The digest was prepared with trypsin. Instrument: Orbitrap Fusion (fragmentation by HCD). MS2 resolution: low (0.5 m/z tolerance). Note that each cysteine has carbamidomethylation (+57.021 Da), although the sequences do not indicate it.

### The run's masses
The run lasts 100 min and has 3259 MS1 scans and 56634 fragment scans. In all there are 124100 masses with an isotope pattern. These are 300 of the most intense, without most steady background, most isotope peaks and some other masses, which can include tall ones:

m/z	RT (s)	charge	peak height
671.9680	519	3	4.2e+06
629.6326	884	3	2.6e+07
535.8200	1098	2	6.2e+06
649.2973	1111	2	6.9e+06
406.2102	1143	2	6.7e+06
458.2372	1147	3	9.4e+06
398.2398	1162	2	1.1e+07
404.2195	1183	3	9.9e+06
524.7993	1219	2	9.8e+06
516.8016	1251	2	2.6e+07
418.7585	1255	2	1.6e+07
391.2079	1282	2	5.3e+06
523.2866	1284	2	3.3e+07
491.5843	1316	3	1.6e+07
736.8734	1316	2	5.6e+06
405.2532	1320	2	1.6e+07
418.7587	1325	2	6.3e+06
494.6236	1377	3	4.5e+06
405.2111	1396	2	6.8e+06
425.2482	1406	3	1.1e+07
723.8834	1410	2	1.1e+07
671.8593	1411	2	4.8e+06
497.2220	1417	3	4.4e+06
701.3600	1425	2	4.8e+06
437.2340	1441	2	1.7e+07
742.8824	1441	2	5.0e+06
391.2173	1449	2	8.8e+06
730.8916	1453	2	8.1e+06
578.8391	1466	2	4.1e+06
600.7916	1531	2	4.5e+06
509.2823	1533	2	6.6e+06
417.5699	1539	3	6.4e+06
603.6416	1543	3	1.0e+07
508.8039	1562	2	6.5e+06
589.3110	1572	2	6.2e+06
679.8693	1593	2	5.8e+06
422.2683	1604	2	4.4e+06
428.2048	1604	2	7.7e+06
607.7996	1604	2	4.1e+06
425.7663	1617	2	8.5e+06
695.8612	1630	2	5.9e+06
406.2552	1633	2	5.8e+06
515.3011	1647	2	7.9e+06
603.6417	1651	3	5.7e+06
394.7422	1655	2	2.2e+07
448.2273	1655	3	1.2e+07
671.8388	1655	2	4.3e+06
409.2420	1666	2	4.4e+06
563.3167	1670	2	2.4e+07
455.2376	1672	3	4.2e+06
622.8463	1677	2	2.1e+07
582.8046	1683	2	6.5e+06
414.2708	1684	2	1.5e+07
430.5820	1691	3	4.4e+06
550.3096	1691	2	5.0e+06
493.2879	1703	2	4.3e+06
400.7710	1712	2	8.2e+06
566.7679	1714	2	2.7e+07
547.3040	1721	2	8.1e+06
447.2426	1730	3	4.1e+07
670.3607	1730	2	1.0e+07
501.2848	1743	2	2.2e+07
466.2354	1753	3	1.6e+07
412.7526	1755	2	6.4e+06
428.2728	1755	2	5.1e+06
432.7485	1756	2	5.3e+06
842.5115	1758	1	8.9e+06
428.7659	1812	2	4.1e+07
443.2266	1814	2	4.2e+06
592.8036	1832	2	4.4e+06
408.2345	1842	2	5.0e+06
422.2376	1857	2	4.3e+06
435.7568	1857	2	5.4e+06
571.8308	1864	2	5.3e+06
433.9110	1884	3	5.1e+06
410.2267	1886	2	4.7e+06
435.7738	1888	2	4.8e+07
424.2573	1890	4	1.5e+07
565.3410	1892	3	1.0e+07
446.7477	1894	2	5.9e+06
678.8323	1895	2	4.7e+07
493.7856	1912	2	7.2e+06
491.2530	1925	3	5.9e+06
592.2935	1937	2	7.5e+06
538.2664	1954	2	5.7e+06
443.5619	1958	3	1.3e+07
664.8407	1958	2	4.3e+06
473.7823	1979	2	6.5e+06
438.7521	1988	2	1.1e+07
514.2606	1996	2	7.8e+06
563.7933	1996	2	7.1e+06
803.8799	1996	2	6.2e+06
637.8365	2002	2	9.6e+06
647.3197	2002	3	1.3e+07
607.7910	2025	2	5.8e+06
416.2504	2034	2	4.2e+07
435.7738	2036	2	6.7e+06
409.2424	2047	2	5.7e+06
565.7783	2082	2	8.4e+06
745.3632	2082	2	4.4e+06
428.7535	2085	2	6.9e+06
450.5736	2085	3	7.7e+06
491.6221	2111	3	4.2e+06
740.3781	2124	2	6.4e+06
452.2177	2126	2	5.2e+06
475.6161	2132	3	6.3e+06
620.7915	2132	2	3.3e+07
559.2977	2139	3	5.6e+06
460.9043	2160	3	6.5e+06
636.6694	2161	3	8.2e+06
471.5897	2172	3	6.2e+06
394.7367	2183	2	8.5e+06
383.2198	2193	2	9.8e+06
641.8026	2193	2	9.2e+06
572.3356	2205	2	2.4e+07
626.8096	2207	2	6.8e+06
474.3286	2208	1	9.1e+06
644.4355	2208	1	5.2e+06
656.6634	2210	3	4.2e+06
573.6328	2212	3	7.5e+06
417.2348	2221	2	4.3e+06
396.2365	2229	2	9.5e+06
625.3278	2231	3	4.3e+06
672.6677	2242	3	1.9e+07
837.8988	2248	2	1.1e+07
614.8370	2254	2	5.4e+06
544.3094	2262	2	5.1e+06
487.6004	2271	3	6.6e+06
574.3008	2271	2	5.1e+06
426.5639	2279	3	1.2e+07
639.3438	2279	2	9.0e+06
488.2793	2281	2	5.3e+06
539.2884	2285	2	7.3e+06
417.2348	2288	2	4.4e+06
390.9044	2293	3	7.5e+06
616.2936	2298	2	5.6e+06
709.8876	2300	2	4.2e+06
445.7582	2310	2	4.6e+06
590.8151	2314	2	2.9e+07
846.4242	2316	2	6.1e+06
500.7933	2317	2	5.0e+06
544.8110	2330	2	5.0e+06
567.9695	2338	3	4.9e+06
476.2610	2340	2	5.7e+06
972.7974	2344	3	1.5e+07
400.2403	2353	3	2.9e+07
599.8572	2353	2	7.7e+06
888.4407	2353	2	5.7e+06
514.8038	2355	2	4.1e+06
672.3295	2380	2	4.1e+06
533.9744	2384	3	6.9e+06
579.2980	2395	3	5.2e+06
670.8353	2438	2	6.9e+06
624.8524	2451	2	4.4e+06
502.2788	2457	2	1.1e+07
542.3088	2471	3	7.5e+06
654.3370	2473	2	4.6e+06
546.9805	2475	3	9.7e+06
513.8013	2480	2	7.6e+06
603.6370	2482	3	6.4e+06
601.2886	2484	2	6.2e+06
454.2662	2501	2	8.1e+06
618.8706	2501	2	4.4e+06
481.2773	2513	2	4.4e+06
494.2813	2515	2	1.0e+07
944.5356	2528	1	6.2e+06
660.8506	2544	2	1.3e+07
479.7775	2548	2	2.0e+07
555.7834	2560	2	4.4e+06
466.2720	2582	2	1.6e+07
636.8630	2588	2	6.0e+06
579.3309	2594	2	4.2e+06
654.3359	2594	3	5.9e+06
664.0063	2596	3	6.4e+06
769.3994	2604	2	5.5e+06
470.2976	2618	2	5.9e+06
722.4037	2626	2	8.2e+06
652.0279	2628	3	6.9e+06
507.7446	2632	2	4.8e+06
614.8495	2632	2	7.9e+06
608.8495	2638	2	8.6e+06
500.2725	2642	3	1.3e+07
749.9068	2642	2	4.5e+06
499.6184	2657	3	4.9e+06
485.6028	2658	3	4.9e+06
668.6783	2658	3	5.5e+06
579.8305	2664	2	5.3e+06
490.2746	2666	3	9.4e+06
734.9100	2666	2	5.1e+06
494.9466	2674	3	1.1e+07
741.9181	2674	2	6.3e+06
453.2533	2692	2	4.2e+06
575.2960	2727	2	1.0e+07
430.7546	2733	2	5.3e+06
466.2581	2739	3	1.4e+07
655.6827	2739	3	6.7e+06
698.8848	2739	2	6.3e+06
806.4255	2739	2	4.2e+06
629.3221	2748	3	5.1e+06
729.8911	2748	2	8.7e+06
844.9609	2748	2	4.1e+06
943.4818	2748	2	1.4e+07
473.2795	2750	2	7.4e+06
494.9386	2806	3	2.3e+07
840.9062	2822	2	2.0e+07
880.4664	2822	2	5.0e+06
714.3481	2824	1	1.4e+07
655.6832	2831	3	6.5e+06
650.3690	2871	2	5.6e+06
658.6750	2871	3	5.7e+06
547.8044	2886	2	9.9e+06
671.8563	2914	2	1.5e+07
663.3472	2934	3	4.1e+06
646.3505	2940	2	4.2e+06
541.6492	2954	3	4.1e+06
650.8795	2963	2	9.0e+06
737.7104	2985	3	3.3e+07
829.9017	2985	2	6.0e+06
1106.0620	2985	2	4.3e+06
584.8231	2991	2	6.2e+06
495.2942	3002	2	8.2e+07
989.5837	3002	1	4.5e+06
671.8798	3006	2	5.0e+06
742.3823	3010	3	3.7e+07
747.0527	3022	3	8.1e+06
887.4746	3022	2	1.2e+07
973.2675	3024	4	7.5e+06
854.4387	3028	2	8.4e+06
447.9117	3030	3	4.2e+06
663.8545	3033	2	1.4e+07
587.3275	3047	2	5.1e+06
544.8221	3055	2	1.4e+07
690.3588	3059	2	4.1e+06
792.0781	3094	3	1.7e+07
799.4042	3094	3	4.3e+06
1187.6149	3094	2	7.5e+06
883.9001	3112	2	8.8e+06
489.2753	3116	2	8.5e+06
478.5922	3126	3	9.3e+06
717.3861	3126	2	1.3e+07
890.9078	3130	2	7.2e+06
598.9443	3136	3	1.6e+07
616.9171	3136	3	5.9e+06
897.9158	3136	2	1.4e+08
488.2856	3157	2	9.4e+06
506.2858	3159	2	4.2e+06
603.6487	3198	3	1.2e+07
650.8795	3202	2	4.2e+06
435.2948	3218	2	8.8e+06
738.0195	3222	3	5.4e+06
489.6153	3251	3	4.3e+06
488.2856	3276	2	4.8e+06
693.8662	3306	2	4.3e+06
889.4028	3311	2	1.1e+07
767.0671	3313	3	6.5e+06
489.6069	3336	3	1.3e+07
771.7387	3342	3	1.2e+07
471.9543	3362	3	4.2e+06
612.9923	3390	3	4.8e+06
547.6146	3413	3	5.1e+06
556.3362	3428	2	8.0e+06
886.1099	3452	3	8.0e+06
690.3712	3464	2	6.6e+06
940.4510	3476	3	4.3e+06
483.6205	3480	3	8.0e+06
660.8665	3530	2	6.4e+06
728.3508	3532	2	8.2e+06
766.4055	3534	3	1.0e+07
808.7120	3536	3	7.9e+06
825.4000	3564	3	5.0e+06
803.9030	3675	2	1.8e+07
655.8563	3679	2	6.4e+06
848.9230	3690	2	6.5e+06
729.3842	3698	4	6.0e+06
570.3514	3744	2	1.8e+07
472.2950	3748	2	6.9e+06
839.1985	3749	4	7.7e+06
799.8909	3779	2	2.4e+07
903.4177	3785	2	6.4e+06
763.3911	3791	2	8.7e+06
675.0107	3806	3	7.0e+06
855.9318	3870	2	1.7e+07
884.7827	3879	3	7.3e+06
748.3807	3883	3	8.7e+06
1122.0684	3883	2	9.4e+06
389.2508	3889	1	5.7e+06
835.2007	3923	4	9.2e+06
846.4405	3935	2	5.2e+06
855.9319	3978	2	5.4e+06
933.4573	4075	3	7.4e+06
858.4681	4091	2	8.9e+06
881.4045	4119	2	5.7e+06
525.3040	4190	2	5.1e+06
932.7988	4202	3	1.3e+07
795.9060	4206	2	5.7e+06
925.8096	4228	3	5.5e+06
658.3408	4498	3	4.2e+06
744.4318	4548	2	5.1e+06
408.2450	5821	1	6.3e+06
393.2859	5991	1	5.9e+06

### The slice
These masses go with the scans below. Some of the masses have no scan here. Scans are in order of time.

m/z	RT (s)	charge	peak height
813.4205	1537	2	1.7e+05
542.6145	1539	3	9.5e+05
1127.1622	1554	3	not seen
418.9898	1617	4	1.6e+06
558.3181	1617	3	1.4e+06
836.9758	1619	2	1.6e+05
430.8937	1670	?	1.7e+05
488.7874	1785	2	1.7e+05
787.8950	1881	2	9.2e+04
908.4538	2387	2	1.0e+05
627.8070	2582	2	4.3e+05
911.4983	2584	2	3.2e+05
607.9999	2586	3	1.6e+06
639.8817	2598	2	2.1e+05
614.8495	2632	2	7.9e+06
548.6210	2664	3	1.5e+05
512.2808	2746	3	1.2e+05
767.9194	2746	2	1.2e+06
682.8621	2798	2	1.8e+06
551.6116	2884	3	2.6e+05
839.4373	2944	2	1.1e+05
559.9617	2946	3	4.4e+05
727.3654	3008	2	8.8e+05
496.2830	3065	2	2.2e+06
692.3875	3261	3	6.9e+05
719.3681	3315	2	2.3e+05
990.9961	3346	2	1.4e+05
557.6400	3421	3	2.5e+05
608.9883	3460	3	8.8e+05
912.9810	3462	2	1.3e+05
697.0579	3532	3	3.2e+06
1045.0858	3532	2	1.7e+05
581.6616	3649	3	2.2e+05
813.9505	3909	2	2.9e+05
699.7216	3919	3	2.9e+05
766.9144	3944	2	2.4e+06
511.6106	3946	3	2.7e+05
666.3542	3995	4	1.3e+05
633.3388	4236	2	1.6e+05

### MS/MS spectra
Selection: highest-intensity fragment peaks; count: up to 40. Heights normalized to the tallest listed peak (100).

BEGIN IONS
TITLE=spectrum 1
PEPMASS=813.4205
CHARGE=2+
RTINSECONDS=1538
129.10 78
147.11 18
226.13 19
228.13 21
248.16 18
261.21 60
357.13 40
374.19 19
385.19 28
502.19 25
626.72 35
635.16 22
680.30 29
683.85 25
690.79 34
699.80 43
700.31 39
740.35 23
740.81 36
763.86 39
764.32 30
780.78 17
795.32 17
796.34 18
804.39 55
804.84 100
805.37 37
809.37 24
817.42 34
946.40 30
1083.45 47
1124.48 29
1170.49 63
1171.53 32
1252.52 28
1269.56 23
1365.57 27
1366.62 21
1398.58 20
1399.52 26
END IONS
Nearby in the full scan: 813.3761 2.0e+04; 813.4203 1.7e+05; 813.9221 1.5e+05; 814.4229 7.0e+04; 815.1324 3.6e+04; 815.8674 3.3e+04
First choice: VKEVSHEWEQLNK
Confidence in the match: very high, 99%
Alternatives: -
Assigned peaks:
- 147.11: y1
- 261.21: y2
- 374.19: y3
- 502.19: y4
- 817.42: y6
- 946.40: y7
- 1083.45: y8
- 1170.49: y9
- 1269.56: y10
- 635.16: y10^2+
- 1398.58: y11
- 699.80: y11^2+
- 763.86: y12^2+
- 228.13: b2
- 357.13: b3
- 680.30: b6
- 809.37: b7
- 1124.48: b9
- 1252.52: b10
- 626.72: b10^2+
- 1365.57: b11
- 740.81: b12^2+
- 129.10: y1-H2O
- 804.84: precursor-H2O^2+
- 1171.53: y9 isotope
- 1366.62: b11 isotope

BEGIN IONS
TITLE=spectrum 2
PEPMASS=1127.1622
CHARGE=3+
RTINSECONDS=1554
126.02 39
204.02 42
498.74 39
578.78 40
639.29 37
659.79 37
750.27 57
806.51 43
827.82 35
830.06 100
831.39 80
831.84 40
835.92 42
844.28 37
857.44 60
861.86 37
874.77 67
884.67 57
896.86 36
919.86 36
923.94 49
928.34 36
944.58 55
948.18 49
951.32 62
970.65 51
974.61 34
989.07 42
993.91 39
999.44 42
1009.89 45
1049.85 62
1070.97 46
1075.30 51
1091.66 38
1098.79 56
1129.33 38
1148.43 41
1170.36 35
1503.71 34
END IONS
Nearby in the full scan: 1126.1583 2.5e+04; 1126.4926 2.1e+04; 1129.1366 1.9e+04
First choice: none found

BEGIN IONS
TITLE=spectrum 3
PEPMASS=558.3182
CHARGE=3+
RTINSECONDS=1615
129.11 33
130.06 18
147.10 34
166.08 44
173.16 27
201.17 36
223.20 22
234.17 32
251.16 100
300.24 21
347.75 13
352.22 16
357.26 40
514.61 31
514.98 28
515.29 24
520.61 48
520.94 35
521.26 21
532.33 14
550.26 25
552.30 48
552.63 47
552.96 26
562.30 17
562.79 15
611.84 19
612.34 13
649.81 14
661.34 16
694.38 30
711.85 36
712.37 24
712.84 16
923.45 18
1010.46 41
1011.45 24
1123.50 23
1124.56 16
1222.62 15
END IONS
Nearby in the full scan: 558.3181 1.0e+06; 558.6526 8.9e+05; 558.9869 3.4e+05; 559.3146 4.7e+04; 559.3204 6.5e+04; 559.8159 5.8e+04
First choice: IHTVVISTQHAEPLK
Confidence in the match: very high, 99%
Alternatives: -
Assigned peaks:
- 147.10: y1
- 357.26: y3
- 694.38: y6
- 347.75: y6^2+
- 923.45: y8
- 1010.46: y9
- 1123.50: y10
- 562.30: y10^2+
- 1222.62: y11
- 611.84: y11^2+
- 661.34: y12^2+
- 711.85: y13^2+
- 520.61: y14^3+
- 251.16: b2
- 352.22: b3
- 129.11: y1-H2O
- 532.33: b5-H2O
- 649.81: b12-H2O^2+
- 223.20: a2
- 552.30: precursor-H2O^3+
- 1011.45: y9 isotope
- 1124.56: y10 isotope

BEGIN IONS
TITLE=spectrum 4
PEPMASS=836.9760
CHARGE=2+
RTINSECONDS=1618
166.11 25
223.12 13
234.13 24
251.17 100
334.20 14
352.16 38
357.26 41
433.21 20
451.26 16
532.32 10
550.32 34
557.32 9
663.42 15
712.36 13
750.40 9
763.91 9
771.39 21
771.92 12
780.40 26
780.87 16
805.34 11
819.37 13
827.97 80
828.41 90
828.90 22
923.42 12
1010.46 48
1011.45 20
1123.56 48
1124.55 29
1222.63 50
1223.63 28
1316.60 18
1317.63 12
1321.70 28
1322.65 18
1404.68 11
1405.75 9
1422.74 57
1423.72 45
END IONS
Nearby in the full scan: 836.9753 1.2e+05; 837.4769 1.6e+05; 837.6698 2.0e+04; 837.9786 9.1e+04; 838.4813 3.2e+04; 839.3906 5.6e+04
Same neutral mass as scan 3, at another charge and at about the same time. The peaks in common include that scan's b2, b3, y3, y8, y9, y10 and y11.
First choice: IHTVVISTQHAEPLK
Confidence in the match: very high, 99%
Alternatives: -
Assigned peaks:
- 357.26: y3
- 557.32: y5
- 923.42: y8
- 1010.46: y9
- 1123.56: y10
- 1222.63: y11
- 1321.70: y12
- 1422.74: y13
- 712.36: y13^2+
- 780.40: y14^2+
- 251.17: b2
- 352.16: b3
- 451.26: b4
- 550.32: b5
- 663.42: b6
- 750.40: b7
- 1316.60: b12
- 763.91: b14^2+
- 805.34: y7-NH3
- 1404.68: y13-H2O
- 771.39: y14-H2O^2+
- 234.13: b2-NH3
- 334.20: b3-H2O
- 433.21: b4-H2O
- 532.32: b5-H2O
- 223.12: a2
- 828.41: precursor-H2O^2+
- 1011.45: y9 isotope
- 1124.55: y10 isotope
- 1223.63: y11 isotope
- 1317.63: b12 isotope
- 1322.65: y12 isotope
- 1423.72: y13 isotope

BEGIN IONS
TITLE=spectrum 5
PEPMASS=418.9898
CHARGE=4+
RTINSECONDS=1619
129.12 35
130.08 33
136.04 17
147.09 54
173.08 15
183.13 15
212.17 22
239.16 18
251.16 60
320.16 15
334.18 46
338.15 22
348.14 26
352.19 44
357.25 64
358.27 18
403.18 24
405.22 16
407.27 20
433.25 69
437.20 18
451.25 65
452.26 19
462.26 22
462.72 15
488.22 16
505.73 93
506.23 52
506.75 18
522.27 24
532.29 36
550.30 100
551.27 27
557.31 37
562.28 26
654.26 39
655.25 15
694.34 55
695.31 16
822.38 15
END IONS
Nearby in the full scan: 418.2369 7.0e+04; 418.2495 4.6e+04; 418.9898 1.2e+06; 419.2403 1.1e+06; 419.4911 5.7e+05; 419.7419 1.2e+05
Same neutral mass as scan 3, at another charge and at about the same time. The peaks in common include that scan's b2, b3, y1, y3, y6 and y10^2+.
First choice: IHTVVISTQHAEPLK
Confidence in the match: very high, 99%
Alternatives: -
Assigned peaks:
- 147.09: y1
- 357.25: y3
- 557.31: y5
- 694.34: y6
- 822.38: y7
- 462.26: y8^2+
- 505.73: y9^2+
- 562.28: y10^2+
- 251.16: b2
- 352.19: b3
- 451.25: b4
- 550.30: b5
- 129.12: y1-H2O
- 334.18: b3-H2O
- 433.25: b4-H2O
- 532.29: b5-H2O
- 358.27: y3 isotope
- 452.26: b4 isotope
- 551.27: b5 isotope
- 695.31: y6 isotope

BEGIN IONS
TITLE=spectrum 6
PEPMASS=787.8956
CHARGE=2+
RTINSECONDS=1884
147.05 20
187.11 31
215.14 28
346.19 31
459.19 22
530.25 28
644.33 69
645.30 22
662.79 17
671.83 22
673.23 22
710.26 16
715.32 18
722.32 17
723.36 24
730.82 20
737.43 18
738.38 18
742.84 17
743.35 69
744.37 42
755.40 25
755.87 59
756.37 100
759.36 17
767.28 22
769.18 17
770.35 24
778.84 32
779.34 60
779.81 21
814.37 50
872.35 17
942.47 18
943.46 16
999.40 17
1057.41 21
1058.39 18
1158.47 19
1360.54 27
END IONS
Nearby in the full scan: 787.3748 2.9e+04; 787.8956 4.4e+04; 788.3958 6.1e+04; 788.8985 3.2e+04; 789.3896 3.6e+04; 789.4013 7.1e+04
First choice: ITSDTDQAVNALNGR
Confidence in the match: very high, 99%
Alternatives: -
Assigned peaks:
- 346.19: y3
- 459.19: y4
- 530.25: y5
- 644.33: y6
- 743.35: y7
- 814.37: y8
- 942.47: y9
- 1057.41: y10
- 1158.47: y11
- 1360.54: y13
- 215.14: b2
- 671.83: y13-H2O^2+
- 722.32: y14-H2O^2+
- 187.11: a2
- 778.84: precursor-H2O^2+
- 645.30: y6 isotope
- 744.37: y7 isotope

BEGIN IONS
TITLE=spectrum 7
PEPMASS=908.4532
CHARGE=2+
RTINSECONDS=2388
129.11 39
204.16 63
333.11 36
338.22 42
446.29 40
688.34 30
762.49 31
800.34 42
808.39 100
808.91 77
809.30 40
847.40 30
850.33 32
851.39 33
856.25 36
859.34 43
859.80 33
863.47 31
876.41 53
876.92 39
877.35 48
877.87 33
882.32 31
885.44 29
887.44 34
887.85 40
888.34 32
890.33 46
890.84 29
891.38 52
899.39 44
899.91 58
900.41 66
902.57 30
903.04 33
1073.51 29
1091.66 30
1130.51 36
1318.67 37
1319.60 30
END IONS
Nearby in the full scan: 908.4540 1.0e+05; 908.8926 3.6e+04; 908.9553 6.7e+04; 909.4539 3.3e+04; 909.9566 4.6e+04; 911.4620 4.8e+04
First choice: VTHCSTGGGASLELLEGK
Confidence in the match: very high, 99%
Alternatives: -
Assigned peaks:
- 204.16: y2
- 333.11: y3
- 446.29: y4
- 688.34: y6
- 1073.51: y11
- 1130.51: y12
- 1318.67: y14
- 808.39: y16^2+
- 338.22: b3
- 800.34: b8
- 129.11: y1-H2O
- 899.39: precursor-H2O^2+
- 1319.60: y14 isotope

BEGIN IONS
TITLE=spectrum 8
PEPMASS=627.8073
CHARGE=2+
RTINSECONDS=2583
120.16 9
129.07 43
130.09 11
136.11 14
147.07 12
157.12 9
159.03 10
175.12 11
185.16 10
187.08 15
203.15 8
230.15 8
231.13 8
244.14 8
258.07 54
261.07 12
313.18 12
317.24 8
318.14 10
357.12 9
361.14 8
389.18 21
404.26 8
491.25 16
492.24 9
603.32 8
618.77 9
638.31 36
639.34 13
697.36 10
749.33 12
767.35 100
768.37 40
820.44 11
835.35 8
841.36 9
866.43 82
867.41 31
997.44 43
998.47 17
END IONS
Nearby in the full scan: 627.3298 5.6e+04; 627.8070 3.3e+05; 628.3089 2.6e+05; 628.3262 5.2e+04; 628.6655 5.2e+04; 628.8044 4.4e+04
First choice: AGEMVEFSSGLK
Confidence in the match: very high, 99%
Alternatives: -
Assigned peaks:
- 147.07: y1
- 317.24: y3
- 404.26: y4
- 491.25: y5
- 638.31: y6
- 767.35: y7
- 866.43: y8
- 997.44: y9
- 129.07: b2
- 258.07: b3
- 389.18: b4
- 749.33: y7-H2O
- 230.15: a3
- 361.14: a4
- 618.77: precursor-H2O^2+
- 120.16: imm. F
- 639.34: y6 isotope
- 768.37: y7 isotope
- 867.41: y8 isotope
- 998.47: y9 isotope

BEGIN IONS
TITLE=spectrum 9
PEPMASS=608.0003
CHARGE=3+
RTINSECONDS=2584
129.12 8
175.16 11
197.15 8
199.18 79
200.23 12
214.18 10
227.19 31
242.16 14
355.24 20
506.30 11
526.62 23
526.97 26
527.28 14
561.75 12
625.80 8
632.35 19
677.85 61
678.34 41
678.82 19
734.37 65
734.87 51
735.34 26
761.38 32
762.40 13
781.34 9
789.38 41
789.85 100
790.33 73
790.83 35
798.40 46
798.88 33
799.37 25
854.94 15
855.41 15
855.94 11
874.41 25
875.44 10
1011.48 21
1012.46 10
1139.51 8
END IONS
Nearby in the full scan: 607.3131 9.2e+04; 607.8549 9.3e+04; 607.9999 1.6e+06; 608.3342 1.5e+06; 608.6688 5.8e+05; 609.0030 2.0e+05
First choice: LLQISQQHIESQLER
Confidence in the match: very high, 99%
Alternatives: -
Assigned peaks:
- 175.16: y1
- 632.35: y5
- 761.38: y6
- 874.41: y7
- 1011.48: y8
- 506.30: y8^2+
- 1139.51: y9
- 677.85: y11^2+
- 734.37: y12^2+
- 798.40: y13^2+
- 854.94: y14^2+
- 227.19: b2
- 355.24: b3
- 789.38: y13-H2O^2+
- 199.18: a2
- 561.75: y9-NH3^2+ or y9-H2O^2+
- 625.80: y10-NH3^2+ or y10-H2O^2+
- 762.40: y6 isotope
- 875.44: y7 isotope
- 1012.46: y8 isotope

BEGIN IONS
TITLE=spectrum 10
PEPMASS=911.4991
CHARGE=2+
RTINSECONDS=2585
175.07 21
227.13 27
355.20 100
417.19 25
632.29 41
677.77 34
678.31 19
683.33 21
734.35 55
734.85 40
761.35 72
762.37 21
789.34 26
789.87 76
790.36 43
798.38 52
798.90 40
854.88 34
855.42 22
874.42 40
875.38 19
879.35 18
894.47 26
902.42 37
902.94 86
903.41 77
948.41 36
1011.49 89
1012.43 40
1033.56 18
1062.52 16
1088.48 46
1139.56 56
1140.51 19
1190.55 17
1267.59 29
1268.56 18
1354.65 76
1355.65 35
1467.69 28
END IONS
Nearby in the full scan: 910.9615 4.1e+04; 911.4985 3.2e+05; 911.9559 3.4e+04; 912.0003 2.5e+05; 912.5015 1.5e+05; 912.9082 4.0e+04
Same neutral mass as scan 9, at another charge and at about the same time. Recurring here: scan 9's y6, y7, y8, y9, y11^2+, y12^2+, y13^2+ and y14^2+.
First choice: LLQISQQHIESQLER
Confidence in the match: very high, 99%
Alternatives: -
Assigned peaks:
- 175.07: y1
- 417.19: y3
- 632.29: y5
- 761.35: y6
- 874.42: y7
- 1011.49: y8
- 1139.56: y9
- 1267.59: y10
- 1354.65: y11
- 677.77: y11^2+
- 1467.69: y12
- 734.35: y12^2+
- 798.38: y13^2+
- 854.88: y14^2+
- 227.13: b2
- 355.20: b3
- 683.33: b6
- 948.41: b8
- 1190.55: b10
- 789.34: y13-H2O^2+
- 1033.56: a9
- 902.94: precursor-H2O^2+
- 903.41: precursor-NH3^2+
- 762.37: y6 isotope
- 875.38: y7 isotope
- 1012.43: y8 isotope
- 1140.51: y9 isotope
- 1268.56: y10 isotope
- 1355.65: y11 isotope

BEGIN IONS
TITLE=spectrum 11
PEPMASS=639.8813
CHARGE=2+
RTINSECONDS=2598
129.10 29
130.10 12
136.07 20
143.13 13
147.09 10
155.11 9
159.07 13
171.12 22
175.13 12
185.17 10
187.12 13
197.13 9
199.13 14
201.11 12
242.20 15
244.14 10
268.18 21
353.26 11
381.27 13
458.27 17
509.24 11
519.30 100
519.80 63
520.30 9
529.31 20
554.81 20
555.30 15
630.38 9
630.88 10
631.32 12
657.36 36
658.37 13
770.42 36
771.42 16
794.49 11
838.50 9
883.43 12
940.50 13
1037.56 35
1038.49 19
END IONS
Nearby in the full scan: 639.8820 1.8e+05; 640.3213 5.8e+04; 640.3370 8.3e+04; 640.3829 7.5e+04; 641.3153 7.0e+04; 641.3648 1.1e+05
First choice: GLAPGLIQAPVSR
Confidence in the match: very high, 99%
Alternatives: -
Assigned peaks:
- 175.13: y1
- 458.27: y4
- 529.31: y5
- 657.36: y6
- 770.42: y7
- 883.43: y8
- 940.50: y9
- 1037.56: y10
- 519.30: y10^2+
- 554.81: y11^2+
- 171.12: b2
- 242.20: b3
- 509.24: b6
- 244.14: y2-H2O
- 143.13: a2
- 630.88: precursor-H2O^2+
- 658.37: y6 isotope
- 771.42: y7 isotope
- 1038.49: y10 isotope

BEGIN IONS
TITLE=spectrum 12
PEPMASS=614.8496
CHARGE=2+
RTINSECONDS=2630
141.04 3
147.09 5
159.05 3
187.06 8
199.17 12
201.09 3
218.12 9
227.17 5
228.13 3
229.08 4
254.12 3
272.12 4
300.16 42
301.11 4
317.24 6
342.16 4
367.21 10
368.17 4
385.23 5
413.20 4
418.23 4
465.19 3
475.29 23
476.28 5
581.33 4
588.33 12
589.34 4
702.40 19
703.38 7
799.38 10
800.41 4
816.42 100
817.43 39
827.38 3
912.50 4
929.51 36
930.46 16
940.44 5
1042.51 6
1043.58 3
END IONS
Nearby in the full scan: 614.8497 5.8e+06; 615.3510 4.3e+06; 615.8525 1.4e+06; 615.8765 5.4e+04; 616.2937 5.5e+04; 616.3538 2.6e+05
First choice: ADLINNLGTVAK
Confidence in the match: very high, 99%
Alternatives: -
Assigned peaks:
- 147.09: y1
- 218.12: y2
- 317.24: y3
- 418.23: y4
- 475.29: y5
- 588.33: y6
- 702.40: y7
- 816.42: y8
- 929.51: y9
- 465.19: y9^2+
- 1042.51: y10
- 187.06: b2
- 300.16: b3
- 413.20: b4
- 201.09: y2-NH3
- 799.38: y8-NH3
- 159.05: a2
- 272.12: a3
- 385.23: a4
- 476.28: y5 isotope
- 589.34: y6 isotope
- 703.38: y7 isotope
- 800.41: y8-NH3 isotope
- 817.43: y8 isotope
- 930.46: y9 isotope
- 1043.58: y10 isotope

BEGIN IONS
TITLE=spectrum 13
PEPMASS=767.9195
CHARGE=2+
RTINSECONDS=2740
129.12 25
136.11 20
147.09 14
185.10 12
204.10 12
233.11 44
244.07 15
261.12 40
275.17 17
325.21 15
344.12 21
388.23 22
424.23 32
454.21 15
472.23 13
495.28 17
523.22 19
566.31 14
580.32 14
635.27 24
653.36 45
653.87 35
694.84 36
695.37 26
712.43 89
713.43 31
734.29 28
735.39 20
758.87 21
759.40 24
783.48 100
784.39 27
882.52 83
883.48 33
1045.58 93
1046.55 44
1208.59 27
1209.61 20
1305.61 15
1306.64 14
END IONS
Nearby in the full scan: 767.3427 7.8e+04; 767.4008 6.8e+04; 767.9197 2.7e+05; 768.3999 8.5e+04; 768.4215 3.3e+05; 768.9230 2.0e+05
First choice: AGTPYYVAPQVLAGK
Confidence in the match: very high, 99%
Alternatives: -
Assigned peaks:
- 147.09: y1
- 204.10: y2
- 275.17: y3
- 388.23: y4
- 712.43: y7
- 783.48: y8
- 882.52: y9
- 1045.58: y10
- 523.22: y10^2+
- 1208.59: y11
- 1305.61: y12
- 472.23: b5-H2O
- 635.27: b6-H2O
- 734.29: b7-H2O
- 129.12: b2 or y1-H2O
- 653.36: b6 or y12^2+
- 758.87: precursor-H2O^2+
- 136.11: imm. Y
- 713.43: y7 isotope
- 784.39: y8 isotope
- 883.48: y9 isotope
- 1046.55: y10 isotope
- 1209.61: y11 isotope
- 1306.64: y12 isotope

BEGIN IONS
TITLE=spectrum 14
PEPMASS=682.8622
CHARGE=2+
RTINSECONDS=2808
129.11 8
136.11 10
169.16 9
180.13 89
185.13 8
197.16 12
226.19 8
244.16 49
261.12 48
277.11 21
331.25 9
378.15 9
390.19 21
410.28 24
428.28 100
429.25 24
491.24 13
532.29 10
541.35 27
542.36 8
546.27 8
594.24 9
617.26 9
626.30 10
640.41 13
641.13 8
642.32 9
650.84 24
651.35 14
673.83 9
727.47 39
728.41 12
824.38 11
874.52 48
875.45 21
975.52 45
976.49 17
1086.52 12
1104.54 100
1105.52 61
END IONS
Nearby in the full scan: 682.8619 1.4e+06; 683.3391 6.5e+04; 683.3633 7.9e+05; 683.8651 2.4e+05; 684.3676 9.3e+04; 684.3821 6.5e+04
First choice: IM[Oxidation]ETFSVIPSPK
Confidence in the match: very high, 99%
Alternatives: -
Assigned peaks:
- 244.16: y2
- 331.25: y3
- 428.28: y4
- 541.35: y5
- 640.41: y6
- 727.47: y7
- 874.52: y8
- 975.52: y9
- 1104.54: y10
- 626.30: y11^2+
- 261.12: b2
- 390.19: b3
- 491.24: b4
- 824.38: b7
- 129.11: y1-H2O
- 226.19: y2-H2O
- 410.28: y4-H2O
- 1086.52: y10-H2O
- 673.83: precursor-H2O^2+
- 429.25: y4 isotope
- 542.36: y5 isotope
- 728.41: y7 isotope
- 875.45: y8 isotope
- 976.49: y9 isotope
- 1105.52: y10 isotope

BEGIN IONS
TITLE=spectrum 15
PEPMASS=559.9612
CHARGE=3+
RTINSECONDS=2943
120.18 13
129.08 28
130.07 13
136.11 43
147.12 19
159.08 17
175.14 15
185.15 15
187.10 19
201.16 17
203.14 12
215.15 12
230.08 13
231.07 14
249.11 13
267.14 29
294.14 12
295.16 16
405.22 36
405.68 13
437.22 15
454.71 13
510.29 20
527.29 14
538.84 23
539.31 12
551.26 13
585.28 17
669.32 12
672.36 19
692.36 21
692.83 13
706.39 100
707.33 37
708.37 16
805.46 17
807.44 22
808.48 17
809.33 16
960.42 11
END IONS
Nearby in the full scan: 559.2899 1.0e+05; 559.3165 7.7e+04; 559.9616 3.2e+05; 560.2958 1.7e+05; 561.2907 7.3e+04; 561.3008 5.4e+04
First choice: M[Oxidation]FTLVQHVPVESFK
Confidence in the match: high, 90%
Alternatives: -
Assigned peaks:
- 147.12: y1
- 294.14: y2
- 510.29: y4
- 706.39: y6
- 805.46: y7
- 692.36: y12^2+
- 295.16: b2
- 437.22: b7^2+
- 129.08: y1-H2O
- 267.14: a2
- 585.28: y10^2+ or b10^2+
- 120.18: imm. F
- 707.33: y6 isotope

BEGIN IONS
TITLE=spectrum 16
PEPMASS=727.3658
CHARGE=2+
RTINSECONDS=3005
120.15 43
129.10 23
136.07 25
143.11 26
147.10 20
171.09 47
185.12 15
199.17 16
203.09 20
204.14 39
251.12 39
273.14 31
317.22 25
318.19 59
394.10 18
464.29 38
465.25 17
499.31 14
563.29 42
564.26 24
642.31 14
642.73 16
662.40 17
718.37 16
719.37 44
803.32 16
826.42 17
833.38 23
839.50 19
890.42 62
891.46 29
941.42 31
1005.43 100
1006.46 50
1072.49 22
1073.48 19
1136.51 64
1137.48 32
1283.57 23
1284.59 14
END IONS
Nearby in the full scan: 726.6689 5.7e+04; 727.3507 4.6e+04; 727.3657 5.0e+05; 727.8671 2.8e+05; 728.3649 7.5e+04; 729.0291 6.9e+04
First choice: VAFMDGNGVVM[Oxidation]LGK
Confidence in the match: very high, 99%
Alternatives: -
Assigned peaks:
- 147.10: y1
- 204.14: y2
- 317.22: y3
- 464.29: y4
- 563.29: y5
- 662.40: y6
- 719.37: y7
- 833.38: y8
- 890.42: y9
- 1005.43: y10
- 1136.51: y11
- 1283.57: y12
- 642.31: y12^2+
- 171.09: b2
- 318.19: b3
- 564.26: b5
- 129.10: y1-H2O
- 143.11: a2
- 718.37: precursor-H2O^2+
- 120.15: imm. F
- 1006.46: y10 isotope
- 1284.59: y12 isotope

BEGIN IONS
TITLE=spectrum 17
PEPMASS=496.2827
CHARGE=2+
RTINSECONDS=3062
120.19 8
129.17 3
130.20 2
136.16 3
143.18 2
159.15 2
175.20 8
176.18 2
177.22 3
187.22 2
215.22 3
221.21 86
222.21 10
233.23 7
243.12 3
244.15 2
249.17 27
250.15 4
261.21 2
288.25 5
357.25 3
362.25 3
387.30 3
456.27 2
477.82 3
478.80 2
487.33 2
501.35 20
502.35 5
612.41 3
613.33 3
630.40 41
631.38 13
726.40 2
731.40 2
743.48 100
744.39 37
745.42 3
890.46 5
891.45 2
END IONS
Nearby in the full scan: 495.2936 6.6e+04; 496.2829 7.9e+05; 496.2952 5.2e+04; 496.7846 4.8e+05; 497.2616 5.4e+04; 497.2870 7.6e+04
First choice: TFLENVLR
Confidence in the match: very high, 99%
Alternatives: -
Assigned peaks:
- 175.20: y1
- 288.25: y2
- 387.30: y3
- 501.35: y4
- 630.40: y5
- 743.48: y6
- 890.46: y7
- 249.17: b2
- 362.25: b3
- 612.41: y5-H2O
- 726.40: y6-NH3
- 221.21: a2
- 487.33: precursor-H2O^2+
- 120.19: imm. F
- 502.35: y4 isotope
- 631.38: y5 isotope
- 744.39: y6 isotope
- 891.45: y7 isotope

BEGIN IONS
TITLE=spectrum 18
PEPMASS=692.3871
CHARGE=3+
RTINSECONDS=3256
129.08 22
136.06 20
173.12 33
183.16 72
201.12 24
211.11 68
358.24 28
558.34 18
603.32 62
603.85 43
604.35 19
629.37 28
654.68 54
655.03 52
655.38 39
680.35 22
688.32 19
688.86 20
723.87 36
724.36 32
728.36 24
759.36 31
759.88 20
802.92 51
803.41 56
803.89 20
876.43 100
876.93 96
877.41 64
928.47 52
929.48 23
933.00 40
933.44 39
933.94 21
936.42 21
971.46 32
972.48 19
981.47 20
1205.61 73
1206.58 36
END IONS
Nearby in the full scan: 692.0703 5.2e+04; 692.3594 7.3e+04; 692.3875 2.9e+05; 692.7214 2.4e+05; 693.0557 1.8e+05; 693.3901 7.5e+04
First choice: IPLFSAAGLPHNEIGAQIAR
Confidence in the match: very high, 99%
Alternatives: -
Assigned peaks:
- 728.36: y7
- 971.46: y9
- 1205.61: y11
- 603.32: y11^2+
- 688.86: y13^2+
- 723.87: y14^2+
- 803.41: y16^2+
- 876.43: y17^2+
- 933.00: y18^2+
- 981.47: y19^2+
- 654.68: y19^3+
- 211.11: b2
- 629.37: b6
- 183.16: a2
- 558.34: y5 or b5
- 759.36: y15^2+ or b15^2+
- 972.48: y9 isotope
- 1206.58: y11 isotope

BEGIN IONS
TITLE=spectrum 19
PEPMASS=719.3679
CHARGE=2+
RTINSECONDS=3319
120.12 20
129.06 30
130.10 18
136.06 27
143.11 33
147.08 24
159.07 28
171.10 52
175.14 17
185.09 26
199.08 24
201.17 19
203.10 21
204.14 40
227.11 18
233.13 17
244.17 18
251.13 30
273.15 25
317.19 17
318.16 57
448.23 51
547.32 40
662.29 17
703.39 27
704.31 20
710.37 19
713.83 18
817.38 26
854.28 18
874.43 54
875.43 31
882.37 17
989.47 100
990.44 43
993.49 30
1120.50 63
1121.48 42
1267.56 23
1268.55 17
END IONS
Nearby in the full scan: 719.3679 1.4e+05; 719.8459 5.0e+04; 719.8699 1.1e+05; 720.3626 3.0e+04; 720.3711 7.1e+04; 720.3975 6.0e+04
Relative to scan 16, the neutral mass is about 16.00 Da lighter. Recurring here: scan 16's b2, b3, y1, y2 and y3. Moved by the same mass: that scan's y4 to 448.23, y5 to 547.32, y7 to 703.39, y8 to 817.38, y9 to 874.43.
First choice: VAFMDGNGVVMLGK
Confidence in the match: very high, 99%
Alternatives: -
Assigned peaks:
- 147.08: y1
- 204.14: y2
- 317.19: y3
- 448.23: y4
- 547.32: y5
- 703.39: y7
- 817.38: y8
- 874.43: y9
- 989.47: y10
- 1120.50: y11
- 1267.56: y12
- 171.10: b2
- 318.16: b3
- 129.06: y1-H2O
- 143.11: a2
- 710.37: precursor-H2O^2+
- 120.12: imm. F
- 875.43: y9 isotope
- 1268.55: y12 isotope

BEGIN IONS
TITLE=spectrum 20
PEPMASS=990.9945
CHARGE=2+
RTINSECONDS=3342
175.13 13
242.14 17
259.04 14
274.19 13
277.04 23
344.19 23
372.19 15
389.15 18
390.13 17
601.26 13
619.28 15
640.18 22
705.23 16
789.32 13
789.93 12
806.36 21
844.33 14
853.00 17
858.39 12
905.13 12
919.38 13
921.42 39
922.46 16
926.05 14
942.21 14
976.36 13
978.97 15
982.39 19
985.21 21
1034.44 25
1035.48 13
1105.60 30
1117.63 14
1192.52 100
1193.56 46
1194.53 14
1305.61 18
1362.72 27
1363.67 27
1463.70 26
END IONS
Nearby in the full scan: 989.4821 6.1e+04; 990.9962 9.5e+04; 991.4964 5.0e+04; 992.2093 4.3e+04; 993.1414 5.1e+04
First choice: EM[Oxidation]IQTGISAIDTMNSVVR
Confidence in the match: very high, 99%
Alternatives: -
Assigned peaks:
- 175.13: y1
- 274.19: y2
- 705.23: y6
- 806.36: y7
- 921.42: y8
- 1034.44: y9
- 1105.60: y10
- 1192.52: y11
- 1305.61: y12
- 1362.72: y13
- 1463.70: y14
- 853.00: y16^2+
- 277.04: b2
- 390.13: b3
- 619.28: b5
- 789.32: b7
- 259.04: b2-H2O
- 372.19: b3-H2O
- 601.26: b5-H2O
- 858.39: b8-H2O
- 919.38: a9
- 922.46: y8 isotope
- 1035.48: y9 isotope
- 1193.56: y11 isotope
- 1363.67: y13 isotope

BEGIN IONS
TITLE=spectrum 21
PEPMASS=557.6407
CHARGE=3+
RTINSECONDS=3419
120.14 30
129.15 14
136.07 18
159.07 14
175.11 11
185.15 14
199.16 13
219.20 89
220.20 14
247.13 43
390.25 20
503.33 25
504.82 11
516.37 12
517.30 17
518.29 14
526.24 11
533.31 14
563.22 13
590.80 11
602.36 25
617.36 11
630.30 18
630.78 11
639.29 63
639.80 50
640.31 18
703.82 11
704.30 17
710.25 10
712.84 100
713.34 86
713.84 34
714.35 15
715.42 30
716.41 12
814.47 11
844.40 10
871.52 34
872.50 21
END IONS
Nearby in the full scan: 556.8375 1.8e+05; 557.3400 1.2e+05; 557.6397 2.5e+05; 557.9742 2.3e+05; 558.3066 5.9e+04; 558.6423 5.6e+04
First choice: FVFPDGHGVIVLASGR
Confidence in the match: very high, 99%
Alternatives: -
Assigned peaks:
- 175.11: y1
- 390.25: y4
- 503.33: y5
- 602.36: y6
- 715.42: y7
- 814.47: y8
- 871.52: y9
- 504.82: y10^2+
- 533.31: y11^2+
- 590.80: y12^2+
- 639.29: y13^2+
- 712.84: y14^2+
- 247.13: b2
- 630.30: y13-H2O^2+
- 526.24: b10-H2O^2+
- 219.20: a2
- 120.14: imm. F
- 716.41: y7 isotope
- 872.50: y9 isotope

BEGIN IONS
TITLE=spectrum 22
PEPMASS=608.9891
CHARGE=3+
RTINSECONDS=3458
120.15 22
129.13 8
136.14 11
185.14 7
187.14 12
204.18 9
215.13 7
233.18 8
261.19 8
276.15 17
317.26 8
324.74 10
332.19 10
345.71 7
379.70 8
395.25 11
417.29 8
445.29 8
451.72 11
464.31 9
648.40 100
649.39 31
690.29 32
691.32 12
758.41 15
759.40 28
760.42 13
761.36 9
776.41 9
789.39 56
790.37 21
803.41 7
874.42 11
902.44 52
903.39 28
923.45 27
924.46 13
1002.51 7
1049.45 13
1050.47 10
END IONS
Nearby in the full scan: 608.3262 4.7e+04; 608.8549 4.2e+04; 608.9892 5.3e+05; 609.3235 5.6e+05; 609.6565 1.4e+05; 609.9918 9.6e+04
First choice: FRCPEVLFQPSFIGK
Confidence in the match: very high, 99%
Alternatives: -
Assigned peaks:
- 204.18: y2
- 317.26: y3
- 464.31: y4
- 648.40: y6
- 324.74: y6^2+
- 776.41: y7
- 923.45: y8
- 690.29: b5
- 345.71: b5^2+
- 789.39: b6
- 395.25: b6^2+
- 902.44: b7
- 451.72: b7^2+
- 1049.45: b8
- 129.13: y1-H2O
- 187.14: y2-NH3
- 758.41: y7-H2O
- 759.40: y7-NH3
- 379.70: y7-H2O^2+
- 276.15: a2 or y5^2+
- 120.15: imm. F
- 649.39: y6 isotope
- 691.32: b5 isotope
- 760.42: y7-NH3 isotope
- 790.37: b6 isotope
- 903.39: b7 isotope
- 924.46: y8 isotope
- 1050.47: b8 isotope

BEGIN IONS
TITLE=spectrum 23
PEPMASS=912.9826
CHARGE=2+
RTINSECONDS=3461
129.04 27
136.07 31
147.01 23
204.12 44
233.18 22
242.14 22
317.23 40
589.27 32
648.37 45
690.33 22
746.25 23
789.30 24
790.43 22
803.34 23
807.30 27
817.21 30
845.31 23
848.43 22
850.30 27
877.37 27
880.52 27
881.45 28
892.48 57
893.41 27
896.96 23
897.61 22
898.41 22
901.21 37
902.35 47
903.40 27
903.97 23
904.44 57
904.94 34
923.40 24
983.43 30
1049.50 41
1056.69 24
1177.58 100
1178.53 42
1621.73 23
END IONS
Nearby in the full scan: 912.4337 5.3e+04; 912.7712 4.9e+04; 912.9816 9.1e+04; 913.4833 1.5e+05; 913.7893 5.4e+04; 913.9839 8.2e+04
Same neutral mass as scan 22, in a different charge state and at about the same time. Recurring here: scan 22's b5, b6, b7, b8, y2, y3, y6 and y8.
First choice: FRCPEVLFQPSFIGK
Confidence in the match: very high, 99%
Alternatives: -
Assigned peaks:
- 147.01: y1
- 204.12: y2
- 317.23: y3
- 648.37: y6
- 923.40: y8
- 690.33: b5
- 789.30: b6
- 902.35: b7
- 1049.50: b8
- 1177.58: b9
- 589.27: b9^2+
- 1621.73: b13
- 129.04: y1-H2O
- 904.44: precursor-H2O^2+
- 904.94: precursor-NH3^2+
- 903.40: b7 isotope
- 1178.53: b9 isotope

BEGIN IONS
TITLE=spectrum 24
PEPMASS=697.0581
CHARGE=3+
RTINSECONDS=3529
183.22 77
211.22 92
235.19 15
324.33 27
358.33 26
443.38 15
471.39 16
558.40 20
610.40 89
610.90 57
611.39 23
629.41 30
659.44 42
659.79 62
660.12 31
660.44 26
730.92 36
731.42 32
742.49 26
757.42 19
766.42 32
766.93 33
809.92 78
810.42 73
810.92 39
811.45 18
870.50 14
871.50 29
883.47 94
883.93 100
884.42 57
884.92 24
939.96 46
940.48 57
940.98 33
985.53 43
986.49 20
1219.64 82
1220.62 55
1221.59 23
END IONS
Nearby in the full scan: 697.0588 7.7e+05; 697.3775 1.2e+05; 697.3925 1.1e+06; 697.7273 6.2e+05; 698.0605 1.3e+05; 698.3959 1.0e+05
First choice: IPLFSAAGLPHNEIGAQIAR[Methyl]
Confidence in the match: very low, 30%
Alternatives: IPLFSAAGLPHNE[Methyl]IGAQIAR (very low, 15%); another sequence or form (low, 55%)
Assigned peaks for the leading candidate:
- 742.49: y7
- 871.50: y8
- 985.53: y9
- 1219.64: y11
- 766.42: y15^2+
- 809.92: y16^2+
- 883.93: y17^2+
- 940.48: y18^2+
- 659.44: y19^3+
- 211.22: b2
- 324.33: b3
- 471.39: b4
- 558.40: b5
- 757.42: b8
- 870.50: b9
- 183.22: a2
- 443.38: a4
- 629.41: y6 or b6
- 730.92: y14^2+ or b14^2+
- 986.49: y9 isotope
- 1220.62: y11 isotope

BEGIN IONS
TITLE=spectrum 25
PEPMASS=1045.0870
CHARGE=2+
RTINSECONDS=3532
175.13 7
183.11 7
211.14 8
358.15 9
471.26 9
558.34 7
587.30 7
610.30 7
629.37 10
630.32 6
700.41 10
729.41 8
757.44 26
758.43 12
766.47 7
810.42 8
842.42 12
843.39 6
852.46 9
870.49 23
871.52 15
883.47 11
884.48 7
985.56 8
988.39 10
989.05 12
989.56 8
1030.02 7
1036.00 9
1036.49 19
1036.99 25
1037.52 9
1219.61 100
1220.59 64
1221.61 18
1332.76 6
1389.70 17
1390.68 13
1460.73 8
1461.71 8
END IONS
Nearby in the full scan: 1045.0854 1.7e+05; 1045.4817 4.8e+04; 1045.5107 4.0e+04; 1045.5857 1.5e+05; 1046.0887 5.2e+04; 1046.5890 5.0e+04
Against scan 18, this peptide measures about 14.02 Da heavier. Recurring here: scan 18's b2 and b6. Shifted by that mass, divided by the ion's charge: scan 18's y9 to 985.56, y11 to 1219.61, y11^2+ to 610.30, y16^2+ to 810.42, y17^2+ to 883.47.
First choice: IPLFSAAGLPHNE[Methyl]IGAQIAR
Confidence in the match: moderate, 75%
Alternatives: another sequence or form (very low, 25%)
Assigned peaks:
- 175.13: y1
- 871.52: y8
- 985.56: y9
- 1219.61: y11
- 610.30: y11^2+
- 1332.76: y12
- 1389.70: y13
- 1460.73: y14
- 810.42: y16^2+
- 883.47: y17^2+
- 988.39: y19^2+
- 211.14: b2
- 471.26: b4
- 629.37: b6
- 700.41: b7
- 757.44: b8
- 870.49: b9
- 852.46: b9-H2O
- 183.11: a2
- 729.41: a8
- 842.42: a9
- 1036.00: precursor-H2O^2+
- 758.43: b8 isotope
- 1220.59: y11 isotope
- 1390.68: y13 isotope
- 1461.71: y14 isotope

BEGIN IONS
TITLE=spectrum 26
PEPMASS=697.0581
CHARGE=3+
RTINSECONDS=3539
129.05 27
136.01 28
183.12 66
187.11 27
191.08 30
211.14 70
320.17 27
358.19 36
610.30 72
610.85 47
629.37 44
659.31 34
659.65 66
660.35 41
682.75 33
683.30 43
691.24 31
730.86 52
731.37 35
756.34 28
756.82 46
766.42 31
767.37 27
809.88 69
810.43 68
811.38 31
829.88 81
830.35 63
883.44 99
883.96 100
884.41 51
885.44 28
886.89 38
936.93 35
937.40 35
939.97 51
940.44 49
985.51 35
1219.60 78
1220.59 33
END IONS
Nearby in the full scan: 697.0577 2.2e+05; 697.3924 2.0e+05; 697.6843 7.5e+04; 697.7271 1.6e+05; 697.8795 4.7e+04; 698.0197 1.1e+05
Against scan 18, this peptide measures about 14.01 Da heavier. Recurring here: scan 18's b2. Shifted by that mass, divided by the ion's charge: that scan's y9 to 985.51, y11 to 1219.60, y18^2+ to 939.97, y19^3+ to 659.65.
First choice: IPLFSAAGLPHNEIGAQIAR[Methyl]
Confidence in the match: moderate, 70%
Alternatives: IPLFSAAGLPHNE[Methyl]IGAQIAR (very low, 15%); another sequence or form (very low, 15%)
Assigned peaks for the leading candidate:
- 187.11: y3^2+
- 985.51: y9
- 1219.60: y11
- 766.42: y15^2+
- 809.88: y16^2+
- 883.96: y17^2+
- 939.97: y18^2+
- 659.65: y19^3+
- 211.14: b2
- 183.12: a2
- 610.30: y11^2+ or b12^2+
- 629.37: y6 or b6
- 730.86: y14^2+ or b14^2+
- 691.24: precursor-H2O^3+
- 1220.59: y11 isotope

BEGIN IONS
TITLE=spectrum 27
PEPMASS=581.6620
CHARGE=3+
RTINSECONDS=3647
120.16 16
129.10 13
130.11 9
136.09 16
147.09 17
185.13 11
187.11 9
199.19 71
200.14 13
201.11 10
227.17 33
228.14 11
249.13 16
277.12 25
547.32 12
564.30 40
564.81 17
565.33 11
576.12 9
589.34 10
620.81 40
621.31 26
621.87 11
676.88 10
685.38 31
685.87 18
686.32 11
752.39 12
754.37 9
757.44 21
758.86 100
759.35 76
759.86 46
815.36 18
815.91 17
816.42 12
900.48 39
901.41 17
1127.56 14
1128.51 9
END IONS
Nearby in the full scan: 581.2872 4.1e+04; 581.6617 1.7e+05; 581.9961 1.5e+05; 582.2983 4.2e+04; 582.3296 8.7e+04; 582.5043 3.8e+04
First choice: LIFELGGLPERD[Methyl]LEK
Confidence in the match: very low, 35%
Alternatives: LIFELGGLPER[Methyl]DLEK (very low, 20%); LIFELGGLPERDLE[Methyl]K (very low, 15%); LIFELGGLPE[Methyl]RDLEK (very low, 15%)
Assigned peaks for the leading candidate:
- 147.09: y1
- 900.48: y7
- 1127.56: y10
- 564.30: y10^2+
- 620.81: y11^2+
- 685.38: y12^2+
- 758.86: y13^2+
- 815.36: y14^2+
- 227.17: b2
- 129.10: y1-H2O
- 199.19: a2
- 120.16: imm. F
- 901.41: y7 isotope
- 1128.51: y10 isotope

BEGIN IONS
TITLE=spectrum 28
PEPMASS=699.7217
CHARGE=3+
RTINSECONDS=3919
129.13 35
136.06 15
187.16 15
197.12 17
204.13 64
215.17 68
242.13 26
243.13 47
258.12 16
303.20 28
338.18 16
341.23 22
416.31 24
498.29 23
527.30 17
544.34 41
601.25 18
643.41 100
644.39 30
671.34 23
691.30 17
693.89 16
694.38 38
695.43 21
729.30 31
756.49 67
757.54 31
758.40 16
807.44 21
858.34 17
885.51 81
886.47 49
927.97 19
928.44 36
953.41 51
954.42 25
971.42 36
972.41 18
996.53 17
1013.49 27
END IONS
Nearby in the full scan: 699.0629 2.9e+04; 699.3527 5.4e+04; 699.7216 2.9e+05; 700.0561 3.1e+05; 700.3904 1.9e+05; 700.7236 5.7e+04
First choice: EILQKEDDLQEIVQLVGK
Confidence in the match: very high, 99%
Alternatives: -
Assigned peaks:
- 204.13: y2
- 303.20: y3
- 416.31: y4
- 544.34: y5
- 643.41: y6
- 756.49: y7
- 885.51: y8
- 1013.49: y9
- 807.44: y14^2+
- 928.44: y16^2+
- 243.13: b2
- 971.42: b8
- 671.34: b11^2+
- 129.13: y1-H2O
- 187.16: y2-NH3
- 527.30: y5-NH3
- 996.53: y9-NH3
- 498.29: y9-H2O^2+
- 338.18: b3-H2O
- 953.41: b8-H2O
- 215.17: a2
- 693.89: precursor-H2O^3+
- 644.39: y6 isotope
- 757.54: y7 isotope
- 886.47: y8 isotope
- 972.41: b8 isotope

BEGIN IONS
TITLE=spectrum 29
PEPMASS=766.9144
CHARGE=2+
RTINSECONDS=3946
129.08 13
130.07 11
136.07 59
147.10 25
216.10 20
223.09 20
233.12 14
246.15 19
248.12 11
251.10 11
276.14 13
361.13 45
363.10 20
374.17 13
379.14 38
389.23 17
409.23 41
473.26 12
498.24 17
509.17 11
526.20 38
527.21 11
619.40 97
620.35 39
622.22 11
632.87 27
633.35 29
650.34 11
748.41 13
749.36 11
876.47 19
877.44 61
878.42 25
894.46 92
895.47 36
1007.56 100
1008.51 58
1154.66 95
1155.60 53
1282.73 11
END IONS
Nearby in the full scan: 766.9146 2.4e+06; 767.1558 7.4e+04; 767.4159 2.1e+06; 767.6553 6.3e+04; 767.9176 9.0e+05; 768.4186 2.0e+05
First choice: YSQFIQFPIYVK
Confidence in the match: very high, 99%
Alternatives: -
Assigned peaks:
- 147.10: y1
- 246.15: y2
- 409.23: y3
- 619.40: y5
- 894.46: y7
- 1007.56: y8
- 1154.66: y9
- 1282.73: y10
- 251.10: b2
- 379.14: b3
- 526.20: b4
- 129.08: y1-H2O
- 748.41: y6-H2O
- 876.47: y7-H2O
- 877.44: y7-NH3
- 233.12: b2-H2O
- 361.13: b3-H2O
- 509.17: b4-NH3
- 622.22: b5-NH3
- 223.09: a2
- 498.24: a4
- 527.21: b4 isotope
- 620.35: y5 isotope
- 878.42: y7-NH3 isotope
- 895.47: y7 isotope
- 1008.51: y8 isotope
- 1155.60: y9 isotope

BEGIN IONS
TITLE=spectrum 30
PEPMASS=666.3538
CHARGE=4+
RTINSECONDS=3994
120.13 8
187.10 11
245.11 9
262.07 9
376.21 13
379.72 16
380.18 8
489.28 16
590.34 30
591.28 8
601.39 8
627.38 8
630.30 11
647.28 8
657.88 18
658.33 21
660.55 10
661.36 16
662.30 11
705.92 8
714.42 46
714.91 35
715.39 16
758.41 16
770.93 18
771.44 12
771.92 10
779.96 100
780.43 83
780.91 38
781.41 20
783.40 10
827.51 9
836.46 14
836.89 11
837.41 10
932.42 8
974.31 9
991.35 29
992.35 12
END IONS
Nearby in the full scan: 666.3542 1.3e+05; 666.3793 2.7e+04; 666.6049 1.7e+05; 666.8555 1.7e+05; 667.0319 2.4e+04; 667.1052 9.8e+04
First choice: no peptide assigned

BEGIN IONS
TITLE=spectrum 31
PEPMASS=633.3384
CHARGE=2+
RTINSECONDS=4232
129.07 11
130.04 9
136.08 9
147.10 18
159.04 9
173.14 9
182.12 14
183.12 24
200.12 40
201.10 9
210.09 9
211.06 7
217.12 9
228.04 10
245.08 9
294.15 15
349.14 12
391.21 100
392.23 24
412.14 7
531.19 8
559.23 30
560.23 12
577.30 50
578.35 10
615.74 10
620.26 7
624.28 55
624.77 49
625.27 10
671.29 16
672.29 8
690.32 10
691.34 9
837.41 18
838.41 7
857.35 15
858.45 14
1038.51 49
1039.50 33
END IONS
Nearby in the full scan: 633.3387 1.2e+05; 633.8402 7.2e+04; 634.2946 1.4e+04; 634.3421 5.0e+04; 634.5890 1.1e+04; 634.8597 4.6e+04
First choice: QVSNFLWPFK
Confidence in the match: very high, 99%
Alternatives: -
Assigned peaks:
- 147.10: y1
- 294.15: y2
- 391.21: y3
- 577.30: y4
- 690.32: y5
- 837.41: y6
- 1038.51: y8
- 228.04: b2
- 129.07: y1-H2O
- 210.09: b2-H2O
- 412.14: b4-NH3
- 671.29: b6-H2O
- 857.35: b7-H2O
- 200.12: a2
- 559.23: b5-NH3 or y4-H2O
- 624.28: precursor-H2O^2+
- 159.04: imm. W
- 392.23: y3 isotope
- 578.35: y4 isotope
- 838.41: y6 isotope
- 1039.50: y8 isotope

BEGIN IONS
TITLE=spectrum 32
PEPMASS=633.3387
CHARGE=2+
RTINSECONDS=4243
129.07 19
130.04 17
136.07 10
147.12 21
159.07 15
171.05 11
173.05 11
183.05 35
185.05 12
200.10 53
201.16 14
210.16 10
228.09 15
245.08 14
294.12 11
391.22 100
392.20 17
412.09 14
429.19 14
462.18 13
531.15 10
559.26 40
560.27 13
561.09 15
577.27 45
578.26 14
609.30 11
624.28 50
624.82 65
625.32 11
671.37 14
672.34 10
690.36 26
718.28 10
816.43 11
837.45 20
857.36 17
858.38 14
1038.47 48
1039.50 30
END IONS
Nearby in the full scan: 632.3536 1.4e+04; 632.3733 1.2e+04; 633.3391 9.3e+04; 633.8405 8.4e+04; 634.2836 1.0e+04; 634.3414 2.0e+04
Same precursor as scan 31 and at about the same time. Recurring here: scan 31's b2, y1, y2, y3, y4, y5, y6 and y8.
First choice: QVSNFLWPFK
Confidence in the match: very high, 99%
Alternatives: -
Assigned peaks:
- 147.12: y1
- 294.12: y2
- 391.22: y3
- 577.27: y4
- 690.36: y5
- 837.45: y6
- 1038.47: y8
- 228.09: b2
- 429.19: b4
- 129.07: y1-H2O
- 210.16: b2-H2O
- 412.09: b4-NH3
- 671.37: b6-H2O
- 857.36: b7-H2O
- 200.10: a2
- 559.26: y4-H2O or b5-NH3
- 624.28: precursor-H2O^2+
- 159.07: imm. W
- 392.20: y3 isotope
- 578.26: y4 isotope
- 1039.50: y8 isotope

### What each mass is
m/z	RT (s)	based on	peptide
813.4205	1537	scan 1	VKEVSHEWEQLNK
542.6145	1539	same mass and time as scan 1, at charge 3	VKEVSHEWEQLNK
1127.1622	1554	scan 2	not assigned
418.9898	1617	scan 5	IHTVVISTQHAEPLK
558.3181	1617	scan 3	IHTVVISTQHAEPLK
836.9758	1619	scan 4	IHTVVISTQHAEPLK
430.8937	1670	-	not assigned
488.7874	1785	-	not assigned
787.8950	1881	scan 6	ITSDTDQAVNALNGR
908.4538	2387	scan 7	VTHCSTGGGASLELLEGK
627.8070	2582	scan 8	AGEMVEFSSGLK
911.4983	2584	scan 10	LLQISQQHIESQLER
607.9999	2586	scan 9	LLQISQQHIESQLER
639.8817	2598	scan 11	GLAPGLIQAPVSR
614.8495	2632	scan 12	ADLINNLGTVAK
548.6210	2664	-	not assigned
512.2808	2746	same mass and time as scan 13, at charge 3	AGTPYYVAPQVLAGK
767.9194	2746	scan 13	AGTPYYVAPQVLAGK
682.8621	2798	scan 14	IM[Oxidation]ETFSVIPSPK
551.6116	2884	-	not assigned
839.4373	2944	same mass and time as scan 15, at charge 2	M[Oxidation]FTLVQHVPVESFK
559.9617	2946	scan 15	M[Oxidation]FTLVQHVPVESFK
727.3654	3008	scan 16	VAFMDGNGVVM[Oxidation]LGK
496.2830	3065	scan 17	TFLENVLR
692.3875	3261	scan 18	IPLFSAAGLPHNEIGAQIAR
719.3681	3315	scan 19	VAFMDGNGVVMLGK
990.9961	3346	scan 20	EM[Oxidation]IQTGISAIDTMNSVVR
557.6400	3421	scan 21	FVFPDGHGVIVLASGR
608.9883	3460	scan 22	FRCPEVLFQPSFIGK
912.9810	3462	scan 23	FRCPEVLFQPSFIGK
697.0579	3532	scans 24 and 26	IPLFSAAGLPHNEIGAQIAR[Methyl] (site uncertain)
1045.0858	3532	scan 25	IPLFSAAGLPHNE[Methyl]IGAQIAR (uncertain)
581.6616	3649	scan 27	LIFELGGLPERD[Methyl]LEK (site uncertain)
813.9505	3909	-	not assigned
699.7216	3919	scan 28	EILQKEDDLQEIVQLVGK
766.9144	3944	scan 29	YSQFIQFPIYVK
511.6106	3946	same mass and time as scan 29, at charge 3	YSQFIQFPIYVK
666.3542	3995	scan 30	not assigned
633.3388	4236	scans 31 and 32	QVSNFLWPFK